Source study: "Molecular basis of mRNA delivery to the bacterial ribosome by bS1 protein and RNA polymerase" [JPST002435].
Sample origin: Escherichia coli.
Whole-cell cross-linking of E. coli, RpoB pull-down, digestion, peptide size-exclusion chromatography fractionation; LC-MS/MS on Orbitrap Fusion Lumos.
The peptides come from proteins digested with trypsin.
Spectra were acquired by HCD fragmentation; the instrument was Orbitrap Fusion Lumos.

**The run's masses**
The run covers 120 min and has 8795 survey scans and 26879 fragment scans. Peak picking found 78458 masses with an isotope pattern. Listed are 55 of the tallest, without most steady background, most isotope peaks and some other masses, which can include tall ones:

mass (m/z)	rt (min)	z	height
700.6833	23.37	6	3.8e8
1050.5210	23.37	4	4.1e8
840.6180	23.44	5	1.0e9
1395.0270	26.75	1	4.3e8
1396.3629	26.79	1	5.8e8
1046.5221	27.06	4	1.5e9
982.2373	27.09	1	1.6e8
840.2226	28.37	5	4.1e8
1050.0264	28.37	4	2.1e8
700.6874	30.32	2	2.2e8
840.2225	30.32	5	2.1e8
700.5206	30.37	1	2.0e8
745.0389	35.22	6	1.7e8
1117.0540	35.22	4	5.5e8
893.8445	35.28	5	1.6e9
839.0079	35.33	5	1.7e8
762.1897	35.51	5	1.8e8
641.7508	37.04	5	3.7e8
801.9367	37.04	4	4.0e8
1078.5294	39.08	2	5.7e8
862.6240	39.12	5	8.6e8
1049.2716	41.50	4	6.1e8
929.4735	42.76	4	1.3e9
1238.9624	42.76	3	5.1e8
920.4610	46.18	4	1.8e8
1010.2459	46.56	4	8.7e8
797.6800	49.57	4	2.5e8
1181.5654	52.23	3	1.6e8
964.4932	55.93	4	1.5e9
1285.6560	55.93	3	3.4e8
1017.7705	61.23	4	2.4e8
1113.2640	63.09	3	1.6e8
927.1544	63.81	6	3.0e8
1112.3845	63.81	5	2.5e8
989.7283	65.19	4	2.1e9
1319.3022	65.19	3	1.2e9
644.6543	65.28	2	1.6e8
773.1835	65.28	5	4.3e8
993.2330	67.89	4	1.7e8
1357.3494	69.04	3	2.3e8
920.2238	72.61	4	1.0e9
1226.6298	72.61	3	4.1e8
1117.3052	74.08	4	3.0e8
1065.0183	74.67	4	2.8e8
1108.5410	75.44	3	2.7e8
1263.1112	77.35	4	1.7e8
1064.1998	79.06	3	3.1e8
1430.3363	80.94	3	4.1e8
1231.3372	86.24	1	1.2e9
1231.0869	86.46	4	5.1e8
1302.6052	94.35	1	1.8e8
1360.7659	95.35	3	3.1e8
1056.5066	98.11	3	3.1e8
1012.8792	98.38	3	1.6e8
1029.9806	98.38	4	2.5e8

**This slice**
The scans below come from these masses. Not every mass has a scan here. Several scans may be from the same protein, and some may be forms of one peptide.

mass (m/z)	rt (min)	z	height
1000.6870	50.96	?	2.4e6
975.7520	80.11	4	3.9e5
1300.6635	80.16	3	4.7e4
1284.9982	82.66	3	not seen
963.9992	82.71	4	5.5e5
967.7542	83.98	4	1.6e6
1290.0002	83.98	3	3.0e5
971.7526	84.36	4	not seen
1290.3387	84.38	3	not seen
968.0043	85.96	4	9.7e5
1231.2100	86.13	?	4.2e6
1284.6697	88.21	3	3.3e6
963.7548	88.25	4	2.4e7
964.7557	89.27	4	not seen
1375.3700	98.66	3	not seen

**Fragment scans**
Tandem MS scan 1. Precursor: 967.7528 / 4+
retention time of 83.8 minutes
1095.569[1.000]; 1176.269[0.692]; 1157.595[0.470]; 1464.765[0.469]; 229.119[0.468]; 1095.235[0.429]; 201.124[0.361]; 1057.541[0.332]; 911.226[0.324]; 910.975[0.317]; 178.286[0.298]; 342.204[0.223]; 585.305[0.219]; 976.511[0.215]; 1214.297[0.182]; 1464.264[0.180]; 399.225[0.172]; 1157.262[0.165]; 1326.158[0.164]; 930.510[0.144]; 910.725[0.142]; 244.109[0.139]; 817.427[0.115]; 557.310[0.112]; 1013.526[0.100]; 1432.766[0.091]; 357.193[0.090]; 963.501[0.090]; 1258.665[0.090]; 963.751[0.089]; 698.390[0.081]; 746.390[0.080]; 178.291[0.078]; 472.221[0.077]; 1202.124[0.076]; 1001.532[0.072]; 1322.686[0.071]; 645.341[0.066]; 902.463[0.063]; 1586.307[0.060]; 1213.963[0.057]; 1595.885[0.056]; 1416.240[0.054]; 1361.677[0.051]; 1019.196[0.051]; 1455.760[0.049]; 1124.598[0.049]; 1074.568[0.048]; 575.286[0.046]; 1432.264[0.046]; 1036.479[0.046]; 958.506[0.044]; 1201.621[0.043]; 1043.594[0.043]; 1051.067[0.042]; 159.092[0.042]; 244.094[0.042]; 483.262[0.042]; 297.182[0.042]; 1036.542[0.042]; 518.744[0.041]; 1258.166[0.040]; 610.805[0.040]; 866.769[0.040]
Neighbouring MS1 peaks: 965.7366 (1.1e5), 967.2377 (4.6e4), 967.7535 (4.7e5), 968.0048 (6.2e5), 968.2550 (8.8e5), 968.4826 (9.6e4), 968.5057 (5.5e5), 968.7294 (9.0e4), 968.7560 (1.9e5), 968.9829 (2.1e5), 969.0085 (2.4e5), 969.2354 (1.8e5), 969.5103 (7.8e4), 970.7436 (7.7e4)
Labelled peaks: [(159.092, "Imm-W"), (201.124, "a2"), (229.119, "b2"), (244.094, "int(DQ)"), (244.109, "int(GW)"), (342.204, "b3"), (357.193, "int(IGW)"), (399.225, "b4"), (472.221, "int(GWID)"), (557.310, "a5"), (585.305, "b5"), (645.341, "y7"), (698.390, "b6"), (746.390, "y8"), (817.427, "y9"), (866.769, "b23+++"), (910.725, "y34++++"), (910.975, "y34++++ isotope"), (911.226, "y34++++ 2nd isotope"), (930.510, "y10"), (963.501, "precursor-NH3++++"), (963.751, "precursor-NH3++++ isotope"), (976.511, "y28+++"), (1019.196, "y29+++"), (1043.594, "y11"), (1057.541, "y30+++"), (1095.235, "y31+++"), (1095.569, "y31+++ isotope"), (1157.262, "y32+++"), (1157.595, "y32+++ isotope"), (1176.269, "y33+++"), (1201.621, "y23++"), (1202.124, "y23++ isotope"), (1213.963, "y34+++"), (1214.297, "y34+++ isotope"), (1258.166, "y24++"), (1258.665, "y24++ isotope"), (1322.686, "y25++"), (1432.264, "y28-CH4SO++"), (1432.766, "y28-CH4SO++ isotope"), (1455.760, "y28-NH3++"), (1464.264, "y28++"), (1464.765, "y28++ isotope"), (1595.885, "y16")]
ID: DLIGWIDQPSVELSNALM[+15.9949]HHPDINLILATGGPGMVK
Confidence in the match: 90%
From: Bifunctional aldehyde-alcohol dehydrogenase AdhE (adhE, P0A9Q8)

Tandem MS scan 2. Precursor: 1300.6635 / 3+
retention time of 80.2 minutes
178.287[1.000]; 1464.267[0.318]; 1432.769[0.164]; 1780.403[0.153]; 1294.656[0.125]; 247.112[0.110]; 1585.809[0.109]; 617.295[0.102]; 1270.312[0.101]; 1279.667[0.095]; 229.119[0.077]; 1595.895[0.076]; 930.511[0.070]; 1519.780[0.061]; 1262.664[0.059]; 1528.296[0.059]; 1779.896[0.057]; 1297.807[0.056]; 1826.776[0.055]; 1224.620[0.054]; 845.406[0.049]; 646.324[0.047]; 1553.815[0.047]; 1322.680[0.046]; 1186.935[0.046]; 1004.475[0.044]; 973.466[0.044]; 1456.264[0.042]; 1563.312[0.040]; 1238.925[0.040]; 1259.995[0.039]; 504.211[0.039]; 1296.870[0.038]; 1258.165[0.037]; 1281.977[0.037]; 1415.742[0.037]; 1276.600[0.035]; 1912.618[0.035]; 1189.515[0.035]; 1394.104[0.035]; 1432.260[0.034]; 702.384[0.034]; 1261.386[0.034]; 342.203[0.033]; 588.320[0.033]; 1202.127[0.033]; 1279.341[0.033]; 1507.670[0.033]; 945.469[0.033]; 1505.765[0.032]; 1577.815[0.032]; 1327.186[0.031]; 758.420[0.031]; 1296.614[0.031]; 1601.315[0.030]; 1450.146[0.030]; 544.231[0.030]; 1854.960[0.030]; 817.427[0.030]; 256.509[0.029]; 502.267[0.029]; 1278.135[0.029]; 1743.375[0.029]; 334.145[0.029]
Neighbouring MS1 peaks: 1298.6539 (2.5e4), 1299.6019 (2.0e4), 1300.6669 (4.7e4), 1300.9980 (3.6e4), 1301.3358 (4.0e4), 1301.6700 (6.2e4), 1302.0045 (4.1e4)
Labelled peaks: [(229.119, "b2"), (342.203, "b3"), (502.267, "int(LIGW[+31.9898])"), (504.211, "int(GW[+31.9898]ID)"), (588.320, "y6"), (617.295, "b5"), (817.427, "y9"), (845.406, "b7"), (930.511, "y10"), (945.469, "a8"), (973.466, "b8"), (1186.935, "y33+++"), (1224.620, "y34+++"), (1258.165, "y24++"), (1279.341, "precursor-CH4SO+++"), (1279.667, "precursor-CH4SO+++ isotope"), (1294.656, "precursor-H2O+++"), (1322.680, "y25++"), (1415.742, "y27++"), (1432.260, "y28-CH4SO++"), (1464.267, "y28++"), (1519.780, "y29-NH3++"), (1528.296, "y29++"), (1553.815, "y30-CH4SO++"), (1577.815, "b28++"), (1585.809, "y30++"), (1595.895, "y16"), (1779.896, "y33++"), (1780.403, "y33++ isotope")]
ID: DLIGW[+31.9898]IDQPSVELSNALM[+15.9949]HHPDINLILATGGPGMVK
Confidence in the match: 35%
From: Bifunctional aldehyde-alcohol dehydrogenase AdhE (adhE, P0A9Q8), if the peptide is right

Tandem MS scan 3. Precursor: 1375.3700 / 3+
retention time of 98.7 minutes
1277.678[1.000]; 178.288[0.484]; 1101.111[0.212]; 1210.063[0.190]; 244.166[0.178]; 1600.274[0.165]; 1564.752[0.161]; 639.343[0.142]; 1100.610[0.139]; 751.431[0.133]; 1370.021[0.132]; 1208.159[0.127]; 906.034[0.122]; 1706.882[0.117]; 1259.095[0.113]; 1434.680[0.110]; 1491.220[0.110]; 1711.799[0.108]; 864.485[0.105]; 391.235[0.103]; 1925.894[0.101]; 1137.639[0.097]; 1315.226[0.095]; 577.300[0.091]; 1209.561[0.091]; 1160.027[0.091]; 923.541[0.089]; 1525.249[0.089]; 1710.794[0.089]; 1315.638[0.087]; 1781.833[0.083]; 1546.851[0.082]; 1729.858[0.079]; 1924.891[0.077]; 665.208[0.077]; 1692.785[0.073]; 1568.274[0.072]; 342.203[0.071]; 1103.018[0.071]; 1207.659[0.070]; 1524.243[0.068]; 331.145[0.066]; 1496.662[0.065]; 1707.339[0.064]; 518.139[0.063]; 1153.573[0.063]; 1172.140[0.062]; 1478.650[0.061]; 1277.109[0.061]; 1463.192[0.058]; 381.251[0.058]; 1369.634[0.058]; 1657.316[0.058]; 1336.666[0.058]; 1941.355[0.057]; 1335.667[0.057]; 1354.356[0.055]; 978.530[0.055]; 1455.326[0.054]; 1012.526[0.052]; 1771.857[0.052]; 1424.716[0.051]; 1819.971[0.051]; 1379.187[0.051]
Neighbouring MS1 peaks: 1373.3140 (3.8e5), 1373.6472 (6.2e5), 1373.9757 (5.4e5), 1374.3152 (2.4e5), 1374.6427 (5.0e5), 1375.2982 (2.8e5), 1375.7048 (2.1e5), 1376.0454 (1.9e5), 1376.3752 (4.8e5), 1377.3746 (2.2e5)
Labelled peaks: [(331.145, "int(IC[+57.0215]G)"), (381.251, "int(PIGI)"), (639.343, "y12++"), (864.485, "y8"), (978.530, "y9"), (1100.610, "y21++"), (1101.111, "y21++ isotope"), (1172.140, "y22++"), (1207.659, "y23++"), (1208.159, "y23++ isotope"), (1277.678, "y12"), (1478.650, "b14-H2O"), (1496.662, "b14"), (1546.851, "y15"), (1692.785, "b16-H2O"), (1706.882, "y16"), (1710.794, "b16"), (1711.799, "b16 isotope"), (1781.833, "b17"), (1819.971, "y17"), (1924.891, "b18"), (1925.894, "b18 isotope")]
ID: TC[+57.0215]GVLSEDDTFGTITIAE[+14.0157]PIGIIC[+57.0215]GIVPTTNPTSTAIFK
Confidence in the match: 40%
From: Bifunctional aldehyde-alcohol dehydrogenase AdhE (adhE, P0A9Q8), if the peptide is right

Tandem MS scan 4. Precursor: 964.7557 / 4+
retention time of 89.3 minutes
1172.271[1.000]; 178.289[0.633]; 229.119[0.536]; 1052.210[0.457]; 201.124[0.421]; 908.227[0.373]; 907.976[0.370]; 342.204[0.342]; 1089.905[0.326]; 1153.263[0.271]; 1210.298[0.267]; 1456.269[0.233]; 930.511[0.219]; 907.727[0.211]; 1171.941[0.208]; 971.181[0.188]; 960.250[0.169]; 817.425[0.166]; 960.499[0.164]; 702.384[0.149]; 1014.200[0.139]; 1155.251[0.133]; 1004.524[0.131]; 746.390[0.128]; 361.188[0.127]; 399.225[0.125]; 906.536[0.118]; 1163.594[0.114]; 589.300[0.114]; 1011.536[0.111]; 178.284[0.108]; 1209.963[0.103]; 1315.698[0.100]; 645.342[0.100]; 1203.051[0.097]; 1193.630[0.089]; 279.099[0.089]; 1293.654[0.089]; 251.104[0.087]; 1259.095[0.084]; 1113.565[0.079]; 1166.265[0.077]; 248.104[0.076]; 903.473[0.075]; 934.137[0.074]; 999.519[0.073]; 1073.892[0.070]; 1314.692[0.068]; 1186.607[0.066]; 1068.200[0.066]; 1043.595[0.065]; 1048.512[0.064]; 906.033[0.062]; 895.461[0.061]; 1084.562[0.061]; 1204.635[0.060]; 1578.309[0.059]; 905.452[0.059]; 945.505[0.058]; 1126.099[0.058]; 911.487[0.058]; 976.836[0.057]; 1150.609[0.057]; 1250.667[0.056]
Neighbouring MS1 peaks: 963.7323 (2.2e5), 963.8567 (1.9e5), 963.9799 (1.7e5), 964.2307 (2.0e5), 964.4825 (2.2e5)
Labelled peaks: [(201.124, "a2"), (229.119, "b2"), (248.104, "int(GW[+3.9949])"), (342.204, "b3"), (361.188, "int(IGW[+3.9949])"), (399.225, "b4"), (589.300, "b5"), (645.342, "y7"), (702.384, "b6"), (746.390, "y8"), (907.727, "y34++++"), (907.976, "y34++++ isotope"), (908.227, "y34++++ 2nd isotope"), (930.511, "y10"), (960.250, "precursor-H2O++++"), (960.499, "precursor-NH3++++"), (971.181, "y28+++"), (1043.595, "y11"), (1052.210, "y30+++"), (1089.905, "y31+++"), (1153.263, "y32+++"), (1172.271, "y33+++"), (1193.630, "y23++"), (1209.963, "y34+++"), (1210.298, "y34+++ isotope"), (1293.654, "b23++"), (1314.692, "y25++"), (1456.269, "y28++")]
ID: DLIGW[+3.9949]IDQPSVELSNALMHHPDINLILATGGPGMVK
Confidence in the match: 40%
From: Bifunctional aldehyde-alcohol dehydrogenase AdhE (adhE, P0A9Q8), if the peptide is right

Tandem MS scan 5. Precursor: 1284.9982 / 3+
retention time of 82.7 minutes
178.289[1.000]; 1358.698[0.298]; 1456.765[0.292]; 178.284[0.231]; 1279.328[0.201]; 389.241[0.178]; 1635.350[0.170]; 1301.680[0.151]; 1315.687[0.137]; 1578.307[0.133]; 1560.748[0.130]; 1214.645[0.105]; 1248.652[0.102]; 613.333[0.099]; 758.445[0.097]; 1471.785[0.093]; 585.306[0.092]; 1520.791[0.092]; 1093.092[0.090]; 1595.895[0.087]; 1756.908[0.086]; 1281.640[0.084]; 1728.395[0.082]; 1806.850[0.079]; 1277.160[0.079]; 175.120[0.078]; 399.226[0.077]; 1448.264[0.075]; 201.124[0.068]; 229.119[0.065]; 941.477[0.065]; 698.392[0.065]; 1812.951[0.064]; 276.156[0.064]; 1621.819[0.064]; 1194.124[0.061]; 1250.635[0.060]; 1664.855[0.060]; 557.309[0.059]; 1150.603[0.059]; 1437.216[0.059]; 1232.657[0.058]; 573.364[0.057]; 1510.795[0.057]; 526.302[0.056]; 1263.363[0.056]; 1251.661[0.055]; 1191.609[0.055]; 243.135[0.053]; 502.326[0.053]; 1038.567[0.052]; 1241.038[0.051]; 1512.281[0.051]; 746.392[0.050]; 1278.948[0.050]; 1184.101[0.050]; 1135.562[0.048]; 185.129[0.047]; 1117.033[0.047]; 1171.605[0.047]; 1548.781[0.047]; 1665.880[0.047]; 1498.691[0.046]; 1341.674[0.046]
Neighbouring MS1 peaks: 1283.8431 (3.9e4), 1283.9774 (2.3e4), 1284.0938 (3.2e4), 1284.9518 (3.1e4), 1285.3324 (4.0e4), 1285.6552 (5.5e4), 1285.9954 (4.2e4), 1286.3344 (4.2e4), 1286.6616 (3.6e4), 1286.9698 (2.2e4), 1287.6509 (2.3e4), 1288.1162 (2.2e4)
Relative to scan 1, this peptide measures about 15.01 Da lighter. The peaks in common include that scan's b2, b4, b5, b6, y8 and y16. Shifted by that mass, divided by the ion's charge: scan 1's y23++ to 1194.124, y28++ to 1456.765.
Labelled peaks: [(201.124, "a2"), (229.119, "b2"), (399.226, "b4"), (557.309, "a5"), (585.306, "b5"), (698.392, "b6"), (746.392, "y8"), (941.477, "b8"), (1093.092, "y21++"), (1150.603, "y22++"), (1194.124, "y23++"), (1279.328, "precursor-NH3+++"), (1448.264, "y28-NH3++"), (1456.765, "y28++"), (1512.281, "y29-NH3++"), (1520.791, "y29++"), (1578.307, "y30++"), (1595.895, "y16"), (1812.951, "y34++")]
ID: DLIGWIDQPSVELSN[+0.9840]ALMHHPDINLILATGGPGMVK
Confidence in the match: 85%
From: Bifunctional aldehyde-alcohol dehydrogenase AdhE (adhE, P0A9Q8)

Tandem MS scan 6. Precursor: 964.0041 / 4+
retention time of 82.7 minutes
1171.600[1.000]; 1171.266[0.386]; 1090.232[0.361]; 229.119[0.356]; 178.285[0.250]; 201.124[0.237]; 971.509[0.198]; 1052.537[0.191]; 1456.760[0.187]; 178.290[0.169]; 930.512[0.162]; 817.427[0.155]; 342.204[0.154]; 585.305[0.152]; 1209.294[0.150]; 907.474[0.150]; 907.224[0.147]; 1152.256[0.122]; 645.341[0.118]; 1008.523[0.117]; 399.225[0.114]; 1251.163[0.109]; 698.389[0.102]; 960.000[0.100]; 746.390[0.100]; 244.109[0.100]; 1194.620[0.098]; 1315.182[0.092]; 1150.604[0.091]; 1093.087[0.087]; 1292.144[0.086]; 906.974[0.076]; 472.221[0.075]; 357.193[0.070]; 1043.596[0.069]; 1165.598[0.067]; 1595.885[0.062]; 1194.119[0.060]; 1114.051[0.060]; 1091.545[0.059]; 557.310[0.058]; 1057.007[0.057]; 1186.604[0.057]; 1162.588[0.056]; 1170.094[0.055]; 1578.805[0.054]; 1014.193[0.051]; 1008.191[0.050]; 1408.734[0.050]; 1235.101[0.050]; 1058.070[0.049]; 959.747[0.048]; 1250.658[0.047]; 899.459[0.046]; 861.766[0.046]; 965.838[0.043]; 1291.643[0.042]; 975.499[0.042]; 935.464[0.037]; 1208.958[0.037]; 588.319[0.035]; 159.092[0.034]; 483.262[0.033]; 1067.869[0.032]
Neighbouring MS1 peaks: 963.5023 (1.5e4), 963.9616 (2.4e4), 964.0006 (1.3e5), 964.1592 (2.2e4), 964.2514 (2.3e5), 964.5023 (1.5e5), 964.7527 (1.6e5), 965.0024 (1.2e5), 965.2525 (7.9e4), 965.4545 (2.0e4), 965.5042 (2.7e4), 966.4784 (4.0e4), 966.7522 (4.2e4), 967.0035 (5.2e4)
Same neutral mass as scan 5, at another charge and at about the same time. Recurring here: that scan's b5, b6, y8, y16, y21++, y22++, y23++ and y28++.
Labelled peaks: [(159.092, "Imm-W"), (201.124, "a2"), (229.119, "b2"), (244.109, "int(GW)"), (342.204, "b3"), (357.193, "int(IGW)"), (399.225, "b4"), (472.221, "int(GWID)"), (557.310, "a5"), (585.305, "b5"), (588.319, "y6"), (645.341, "y7"), (698.389, "b6"), (746.390, "y8"), (817.427, "y9"), (861.766, "b23+++"), (906.974, "y34++++"), (907.224, "y34++++ isotope"), (907.474, "y34++++ 2nd isotope"), (930.512, "y10"), (959.747, "precursor-NH3++++"), (960.000, "precursor-NH3++++ isotope"), (971.509, "y28+++"), (1014.193, "y29+++"), (1043.596, "y11"), (1052.537, "y30+++"), (1090.232, "y31+++"), (1093.087, "y21++"), (1150.604, "y22++"), (1152.256, "y32+++"), (1171.266, "y33+++"), (1171.600, "y33+++ isotope"), (1194.119, "y23++"), (1194.620, "y23++ isotope"), (1208.958, "y34+++"), (1209.294, "y34+++ isotope"), (1250.658, "y24++"), (1251.163, "y24++ isotope"), (1292.144, "b23++"), (1315.182, "y25++"), (1456.760, "y28++"), (1595.885, "y16")]
ID: DLIGWIDQPSVELSN[+0.9840]ALMHHPDINLILATGGPGMVK
Confidence in the match: 65%
Could also be: DLIGWIDQPSVELSNALMHHPDIN[+0.9840]LILATGGPGMVK (confidence 30%)
From: Bifunctional aldehyde-alcohol dehydrogenase AdhE (adhE, P0A9Q8)

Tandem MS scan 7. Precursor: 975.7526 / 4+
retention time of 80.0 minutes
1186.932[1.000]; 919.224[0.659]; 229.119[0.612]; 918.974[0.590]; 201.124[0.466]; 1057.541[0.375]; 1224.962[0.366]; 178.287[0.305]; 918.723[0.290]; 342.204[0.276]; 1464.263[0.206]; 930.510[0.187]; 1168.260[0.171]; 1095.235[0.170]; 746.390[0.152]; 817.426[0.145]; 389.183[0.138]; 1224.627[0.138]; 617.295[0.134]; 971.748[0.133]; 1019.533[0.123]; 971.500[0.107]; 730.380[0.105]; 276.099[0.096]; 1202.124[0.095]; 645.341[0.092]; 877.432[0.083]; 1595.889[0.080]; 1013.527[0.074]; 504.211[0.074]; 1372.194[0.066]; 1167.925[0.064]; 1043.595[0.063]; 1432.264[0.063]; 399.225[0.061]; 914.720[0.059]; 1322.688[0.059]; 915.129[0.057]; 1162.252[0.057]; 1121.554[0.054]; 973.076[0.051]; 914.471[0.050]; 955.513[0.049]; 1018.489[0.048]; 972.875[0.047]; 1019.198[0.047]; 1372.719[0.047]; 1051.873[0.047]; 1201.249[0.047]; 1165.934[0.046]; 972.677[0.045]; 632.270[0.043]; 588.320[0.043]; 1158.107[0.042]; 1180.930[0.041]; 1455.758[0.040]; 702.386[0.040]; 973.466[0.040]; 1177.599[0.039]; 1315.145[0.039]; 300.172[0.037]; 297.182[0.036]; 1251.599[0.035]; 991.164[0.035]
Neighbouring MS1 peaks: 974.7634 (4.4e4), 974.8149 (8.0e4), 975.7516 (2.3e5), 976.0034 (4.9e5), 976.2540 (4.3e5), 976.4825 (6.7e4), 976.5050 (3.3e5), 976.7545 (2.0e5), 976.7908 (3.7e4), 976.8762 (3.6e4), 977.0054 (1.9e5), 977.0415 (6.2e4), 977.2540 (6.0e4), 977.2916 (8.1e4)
Relative to scan 1, this peptide measures about 32.00 Da heavier. Recurring here: that scan's y10, y11, y16, y25++, y28++, y29+++, y30+++ and y31+++. Moved by the same mass, divided by the ion's charge: that scan's b5 to 617.295, b6 to 730.380, b23+++ to 877.432, y32+++ to 1167.925, y33+++ to 1186.932.
Labelled peaks: [(201.124, "a2"), (229.119, "b2"), (276.099, "int(GW[+31.9898])"), (342.204, "b3"), (389.183, "int(IGW[+31.9898])"), (399.225, "b4"), (504.211, "int(GW[+31.9898]ID)"), (588.320, "y6"), (617.295, "b5"), (645.341, "y7"), (702.386, "a6"), (730.380, "b6"), (746.390, "y8"), (817.426, "y9"), (877.432, "b23+++"), (918.723, "y34++++"), (918.974, "y34++++ isotope"), (919.224, "y34++++ 2nd isotope"), (930.510, "y10"), (971.500, "precursor-NH3++++"), (971.748, "precursor-NH3++++ isotope"), (973.466, "b8"), (1019.198, "y29+++"), (1019.533, "y29+++ isotope"), (1043.595, "y11"), (1057.541, "y30+++"), (1095.235, "y31+++"), (1158.107, "y22++"), (1167.925, "y32+++"), (1168.260, "y32+++ isotope"), (1186.932, "y33+++"), (1224.627, "y34+++"), (1224.962, "y34+++ isotope"), (1322.688, "y25++"), (1432.264, "y28-CH4SO++"), (1455.758, "y28-NH3++"), (1464.263, "y28++"), (1595.889, "y16")]
ID: DLIGW[+31.9898]IDQPSVELSNALM[+15.9949]HHPDINLILATGGPGMVK
Confidence in the match: 85%
From: Bifunctional aldehyde-alcohol dehydrogenase AdhE (adhE, P0A9Q8)

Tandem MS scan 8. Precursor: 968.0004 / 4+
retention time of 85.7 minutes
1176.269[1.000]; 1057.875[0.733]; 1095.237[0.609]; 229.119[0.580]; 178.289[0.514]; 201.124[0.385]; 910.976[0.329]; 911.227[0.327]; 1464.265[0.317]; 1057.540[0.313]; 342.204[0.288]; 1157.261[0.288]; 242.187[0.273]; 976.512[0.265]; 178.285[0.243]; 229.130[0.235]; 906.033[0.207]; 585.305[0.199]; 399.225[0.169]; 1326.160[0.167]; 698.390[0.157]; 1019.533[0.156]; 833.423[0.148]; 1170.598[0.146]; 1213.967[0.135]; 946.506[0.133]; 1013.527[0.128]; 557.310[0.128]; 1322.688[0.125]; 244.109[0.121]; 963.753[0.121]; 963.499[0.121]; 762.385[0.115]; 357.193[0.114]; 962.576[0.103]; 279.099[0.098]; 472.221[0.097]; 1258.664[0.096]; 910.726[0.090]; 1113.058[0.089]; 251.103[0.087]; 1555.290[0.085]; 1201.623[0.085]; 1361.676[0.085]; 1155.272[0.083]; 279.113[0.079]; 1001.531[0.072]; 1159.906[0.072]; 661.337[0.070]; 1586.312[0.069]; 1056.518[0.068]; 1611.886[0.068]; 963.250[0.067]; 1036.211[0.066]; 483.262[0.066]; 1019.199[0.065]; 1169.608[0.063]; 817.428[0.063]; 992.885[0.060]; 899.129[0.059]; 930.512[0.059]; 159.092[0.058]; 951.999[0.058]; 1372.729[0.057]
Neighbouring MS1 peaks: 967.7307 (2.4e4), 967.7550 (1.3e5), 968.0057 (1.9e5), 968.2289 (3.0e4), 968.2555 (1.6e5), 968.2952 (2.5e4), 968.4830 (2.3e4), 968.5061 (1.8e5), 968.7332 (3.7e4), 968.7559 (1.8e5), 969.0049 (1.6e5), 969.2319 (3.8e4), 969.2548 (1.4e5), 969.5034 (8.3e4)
Labelled peaks: [(159.092, "Imm-W"), (201.124, "a2"), (229.119, "b2"), (244.109, "int(GW)"), (342.204, "b3"), (357.193, "int(IGW)"), (399.225, "b4"), (472.221, "int(GWID)"), (557.310, "a5"), (585.305, "b5"), (661.337, "y7"), (698.390, "b6"), (762.385, "y8"), (833.423, "y9"), (910.726, "y34++++"), (910.976, "y34++++ isotope"), (911.227, "y34++++ 2nd isotope"), (946.506, "y10"), (963.250, "precursor-H2O++++"), (963.499, "precursor-NH3++++"), (963.753, "precursor-NH3++++ isotope"), (976.512, "y28+++"), (1019.199, "y29+++"), (1019.533, "y29+++ isotope"), (1036.211, "b28+++"), (1057.540, "y30+++"), (1057.875, "y30+++ isotope"), (1095.237, "y31+++"), (1157.261, "y32+++"), (1176.269, "y33+++"), (1201.623, "y23++"), (1213.967, "y34+++"), (1322.688, "y25++"), (1464.265, "y28++"), (1611.886, "y16")]
ID: DLIGWIDQPSVELSNALMHHPDINLILATGGPGM[+15.9949]VK via the M+1 peak
Confidence in the match: 40%
Could also be: DLIGWIDQ[+0.9840]PSVELSNALMHHPDINLILATGGPGM[+15.9949]VK (confidence 40%); DLIGWIDQ[+0.9840]PSVELSNALMHHPDINLILATGGP[+15.9949]GMVK (confidence 10%)
From: Bifunctional aldehyde-alcohol dehydrogenase AdhE (adhE, P0A9Q8)

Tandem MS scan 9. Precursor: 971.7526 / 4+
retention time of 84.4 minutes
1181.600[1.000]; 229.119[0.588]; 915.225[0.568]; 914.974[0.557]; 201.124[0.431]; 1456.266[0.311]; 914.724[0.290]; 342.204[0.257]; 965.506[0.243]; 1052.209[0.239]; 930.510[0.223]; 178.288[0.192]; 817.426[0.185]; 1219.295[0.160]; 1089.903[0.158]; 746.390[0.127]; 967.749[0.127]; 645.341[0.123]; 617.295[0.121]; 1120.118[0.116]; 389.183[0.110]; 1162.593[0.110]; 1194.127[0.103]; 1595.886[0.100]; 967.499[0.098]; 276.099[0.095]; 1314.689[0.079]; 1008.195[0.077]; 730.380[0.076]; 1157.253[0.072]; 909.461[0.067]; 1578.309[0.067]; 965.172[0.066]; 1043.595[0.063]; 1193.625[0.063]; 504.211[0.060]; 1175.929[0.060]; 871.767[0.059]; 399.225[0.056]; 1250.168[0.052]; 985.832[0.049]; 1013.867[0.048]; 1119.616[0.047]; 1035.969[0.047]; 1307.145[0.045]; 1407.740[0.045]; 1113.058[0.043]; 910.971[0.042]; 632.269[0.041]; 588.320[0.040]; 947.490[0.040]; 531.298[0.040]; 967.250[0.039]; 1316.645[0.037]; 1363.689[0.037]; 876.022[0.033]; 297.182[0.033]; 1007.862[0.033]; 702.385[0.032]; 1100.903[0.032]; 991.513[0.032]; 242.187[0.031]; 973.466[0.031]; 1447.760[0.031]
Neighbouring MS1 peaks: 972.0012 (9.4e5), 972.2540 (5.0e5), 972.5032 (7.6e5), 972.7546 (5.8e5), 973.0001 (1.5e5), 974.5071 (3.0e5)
Against scan 7, this peptide measures about 16.00 Da lighter. Recurring here: scan 7's b8, y6, y7, y8, y9, y10, y11 and y16. Shifted by that mass, divided by the ion's charge: scan 7's y25++ to 1314.689, y28++ to 1456.266, y29+++ to 1013.867, y30+++ to 1052.209, y31+++ to 1089.903.
Labelled peaks: [(201.124, "a2"), (229.119, "b2"), (276.099, "int(GW[+31.9898])"), (342.204, "b3"), (389.183, "int(IGW[+31.9898])"), (399.225, "b4"), (504.211, "int(GW[+31.9898]ID)"), (531.298, "y5"), (588.320, "y6"), (617.295, "b5"), (645.341, "y7"), (702.385, "a6"), (730.380, "b6"), (746.390, "y8"), (817.426, "y9"), (914.724, "y34++++"), (914.974, "y34++++ isotope"), (915.225, "y34++++ 2nd isotope"), (930.510, "y10"), (967.250, "precursor-H2O++++"), (967.499, "precursor-NH3++++"), (967.749, "precursor-NH3++++ isotope"), (973.466, "b8"), (1013.867, "y29+++"), (1043.595, "y11"), (1052.209, "y30+++"), (1089.903, "y31+++"), (1162.593, "y32+++"), (1181.600, "y33+++"), (1193.625, "y23++"), (1194.127, "y23++ isotope"), (1219.295, "y34+++"), (1250.168, "y24++"), (1314.689, "y25++"), (1407.740, "y27++"), (1447.760, "y28-NH3++"), (1456.266, "y28++"), (1595.886, "y16")]
ID: DLIGW[+31.9898]IDQPSVELSNALMHHPDINLILATGGPGMVK
Confidence in the match: 90%
From: Bifunctional aldehyde-alcohol dehydrogenase AdhE (adhE, P0A9Q8)

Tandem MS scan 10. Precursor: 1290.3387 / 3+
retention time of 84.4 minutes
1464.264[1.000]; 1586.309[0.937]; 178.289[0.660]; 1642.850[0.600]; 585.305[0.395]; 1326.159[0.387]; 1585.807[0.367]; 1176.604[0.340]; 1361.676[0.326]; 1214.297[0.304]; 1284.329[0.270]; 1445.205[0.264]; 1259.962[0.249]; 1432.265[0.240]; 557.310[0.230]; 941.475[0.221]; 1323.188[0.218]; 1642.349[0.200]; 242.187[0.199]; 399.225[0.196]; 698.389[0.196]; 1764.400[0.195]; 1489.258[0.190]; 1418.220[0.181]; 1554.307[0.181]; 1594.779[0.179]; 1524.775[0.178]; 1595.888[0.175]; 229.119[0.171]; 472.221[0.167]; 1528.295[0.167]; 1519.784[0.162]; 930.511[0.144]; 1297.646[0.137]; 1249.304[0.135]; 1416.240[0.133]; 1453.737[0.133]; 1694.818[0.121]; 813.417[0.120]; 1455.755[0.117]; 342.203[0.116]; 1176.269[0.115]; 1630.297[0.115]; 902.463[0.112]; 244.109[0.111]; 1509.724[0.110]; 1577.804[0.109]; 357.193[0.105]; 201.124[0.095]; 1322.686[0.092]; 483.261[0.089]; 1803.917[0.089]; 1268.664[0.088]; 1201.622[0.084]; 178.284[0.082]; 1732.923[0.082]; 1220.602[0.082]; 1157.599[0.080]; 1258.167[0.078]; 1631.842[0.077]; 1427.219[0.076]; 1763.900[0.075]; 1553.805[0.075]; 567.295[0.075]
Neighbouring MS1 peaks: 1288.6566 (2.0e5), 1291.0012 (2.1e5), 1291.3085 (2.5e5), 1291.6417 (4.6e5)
Labelled peaks: [(201.124, "a2"), (229.119, "b2"), (342.203, "b3"), (357.193, "int(IGW)"), (399.225, "b4"), (472.221, "int(GWID)"), (557.310, "a5"), (567.295, "b5-H2O"), (585.305, "b5"), (698.389, "b6"), (813.417, "b7"), (930.511, "y10"), (941.475, "b8"), (1176.269, "y33+++"), (1176.604, "y33+++ isotope"), (1201.622, "y23++"), (1258.167, "y24++"), (1268.664, "precursor-CH4SO+++"), (1284.329, "precursor-NH3+++"), (1322.686, "y25++"), (1323.188, "y25++ isotope"), (1432.265, "y28-CH4SO++"), (1455.755, "y28-NH3++"), (1464.264, "y28++"), (1519.784, "y29-NH3++"), (1528.295, "y29++"), (1553.805, "y30-CH4SO++"), (1554.307, "y30-CH4SO++ isotope"), (1585.807, "y30++"), (1586.309, "y30++ isotope"), (1595.888, "y16"), (1631.842, "b30-H2O++"), (1642.349, "y31++"), (1642.850, "y31++ isotope"), (1763.900, "y33++"), (1764.400, "y33++ isotope")]
ID: DLIGWIDQPSVELSNALM[+15.9949]HHPDINLILATGGPGMVK via the M+1 peak
Confidence in the match: 85%
From: Bifunctional aldehyde-alcohol dehydrogenase AdhE (adhE, P0A9Q8)

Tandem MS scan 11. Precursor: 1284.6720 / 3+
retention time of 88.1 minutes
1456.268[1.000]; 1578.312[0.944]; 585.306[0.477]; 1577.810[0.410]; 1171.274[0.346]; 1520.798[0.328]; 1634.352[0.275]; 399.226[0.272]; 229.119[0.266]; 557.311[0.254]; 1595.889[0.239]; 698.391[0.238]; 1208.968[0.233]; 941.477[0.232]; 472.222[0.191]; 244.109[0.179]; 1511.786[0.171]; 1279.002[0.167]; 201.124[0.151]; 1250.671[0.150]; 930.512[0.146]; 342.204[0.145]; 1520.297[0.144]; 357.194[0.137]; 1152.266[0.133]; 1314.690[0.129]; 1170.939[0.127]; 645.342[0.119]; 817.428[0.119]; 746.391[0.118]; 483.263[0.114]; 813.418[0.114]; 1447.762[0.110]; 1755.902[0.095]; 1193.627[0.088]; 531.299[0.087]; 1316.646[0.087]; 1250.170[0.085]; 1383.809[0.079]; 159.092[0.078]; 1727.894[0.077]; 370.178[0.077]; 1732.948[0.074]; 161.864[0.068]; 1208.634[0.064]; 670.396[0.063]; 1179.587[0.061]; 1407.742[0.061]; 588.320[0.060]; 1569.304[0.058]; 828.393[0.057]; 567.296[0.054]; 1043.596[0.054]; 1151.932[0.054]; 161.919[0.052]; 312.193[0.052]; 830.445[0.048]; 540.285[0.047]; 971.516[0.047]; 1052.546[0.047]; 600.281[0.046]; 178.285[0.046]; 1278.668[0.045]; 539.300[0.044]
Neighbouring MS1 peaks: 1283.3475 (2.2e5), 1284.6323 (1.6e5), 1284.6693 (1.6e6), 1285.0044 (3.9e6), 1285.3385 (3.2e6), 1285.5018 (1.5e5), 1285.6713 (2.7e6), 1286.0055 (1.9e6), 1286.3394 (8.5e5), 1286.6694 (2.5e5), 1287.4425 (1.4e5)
Compared with scan 5, the neutral mass is about 0.98 Da lighter. The peaks in common include that scan's b2, b4, b5, b6, b8, y8 and y16. Moved by the same mass, divided by the ion's charge: that scan's y23++ to 1193.627, y28++ to 1456.268, y29++ to 1520.297, y30++ to 1577.810.
Labelled peaks: [(159.092, "Imm-W"), (201.124, "a2"), (229.119, "b2"), (244.109, "int(GW)"), (342.204, "b3"), (357.194, "int(IGW)"), (399.226, "b4"), (472.222, "int(GWID)"), (531.299, "y5"), (557.311, "a5"), (567.296, "b5-H2O"), (585.306, "b5"), (588.320, "y6"), (645.342, "y7"), (670.396, "a6"), (698.391, "b6"), (746.391, "y8"), (813.418, "b7"), (817.428, "y9"), (930.512, "y10"), (941.477, "b8"), (1043.596, "y11"), (1170.939, "y33+++"), (1171.274, "y33+++ isotope"), (1193.627, "y23++"), (1208.634, "y34+++"), (1208.968, "y34+++ isotope"), (1250.170, "y24++"), (1250.671, "y24++ isotope"), (1278.668, "precursor-H2O+++"), (1279.002, "precursor-NH3+++"), (1314.690, "y25++"), (1383.809, "y14"), (1407.742, "y27++"), (1447.762, "y28-NH3++"), (1456.268, "y28++"), (1511.786, "y29-NH3++"), (1520.297, "y29++"), (1520.798, "y29++ isotope"), (1569.304, "y30-NH3++"), (1577.810, "y30++"), (1578.312, "y30++ isotope"), (1595.889, "y16"), (1634.352, "y31++"), (1732.948, "y17"), (1755.902, "y33++")]
ID: DLIGWIDQPSVELSNALMHHPDINLILATGGPGMVK
Confidence in the match: 99%
From: Bifunctional aldehyde-alcohol dehydrogenase AdhE (adhE, P0A9Q8)

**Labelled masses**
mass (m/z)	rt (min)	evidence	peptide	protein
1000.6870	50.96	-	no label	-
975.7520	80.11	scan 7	DLIGW[+31.9898]IDQPSVELSNALM[+15.9949]HHPDINLILATGGPGMVK	adhE
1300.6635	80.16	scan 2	DLIGW[+31.9898]IDQPSVELSNALM[+15.9949]HHPDINLILATGGPGMVK (only a guess)	adhE, if the peptide is right
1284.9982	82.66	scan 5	DLIGWIDQPSVELSN[+0.9840]ALMHHPDINLILATGGPGMVK	adhE
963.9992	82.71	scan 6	DLIGWIDQPSVELSN[+0.9840]ALMHHPDINLILATGGPGMVK (site uncertain)	adhE
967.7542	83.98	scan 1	DLIGWIDQPSVELSNALM[+15.9949]HHPDINLILATGGPGMVK	adhE
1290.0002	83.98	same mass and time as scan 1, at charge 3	DLIGWIDQPSVELSNALM[+15.9949]HHPDINLILATGGPGMVK	adhE
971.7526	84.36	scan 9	DLIGW[+31.9898]IDQPSVELSNALMHHPDINLILATGGPGMVK	adhE
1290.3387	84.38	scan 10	DLIGWIDQPSVELSNALM[+15.9949]HHPDINLILATGGPGMVK via the M+1 peak	adhE
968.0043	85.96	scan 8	DLIGWIDQPSVELSNALMHHPDINLILATGGPGM[+15.9949]VK via the M+1 peak (modification uncertain)	adhE
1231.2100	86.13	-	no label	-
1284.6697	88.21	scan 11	DLIGWIDQPSVELSNALMHHPDINLILATGGPGMVK	adhE
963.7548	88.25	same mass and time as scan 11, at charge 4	DLIGWIDQPSVELSNALMHHPDINLILATGGPGMVK	adhE
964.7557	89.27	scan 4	DLIGW[+3.9949]IDQPSVELSNALMHHPDINLILATGGPGMVK (only a guess)	adhE, if the peptide is right
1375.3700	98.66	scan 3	TC[+57.0215]GVLSEDDTFGTITIAE[+14.0157]PIGIIC[+57.0215]GIVPTTNPTSTAIFK (only a guess)	adhE, if the peptide is right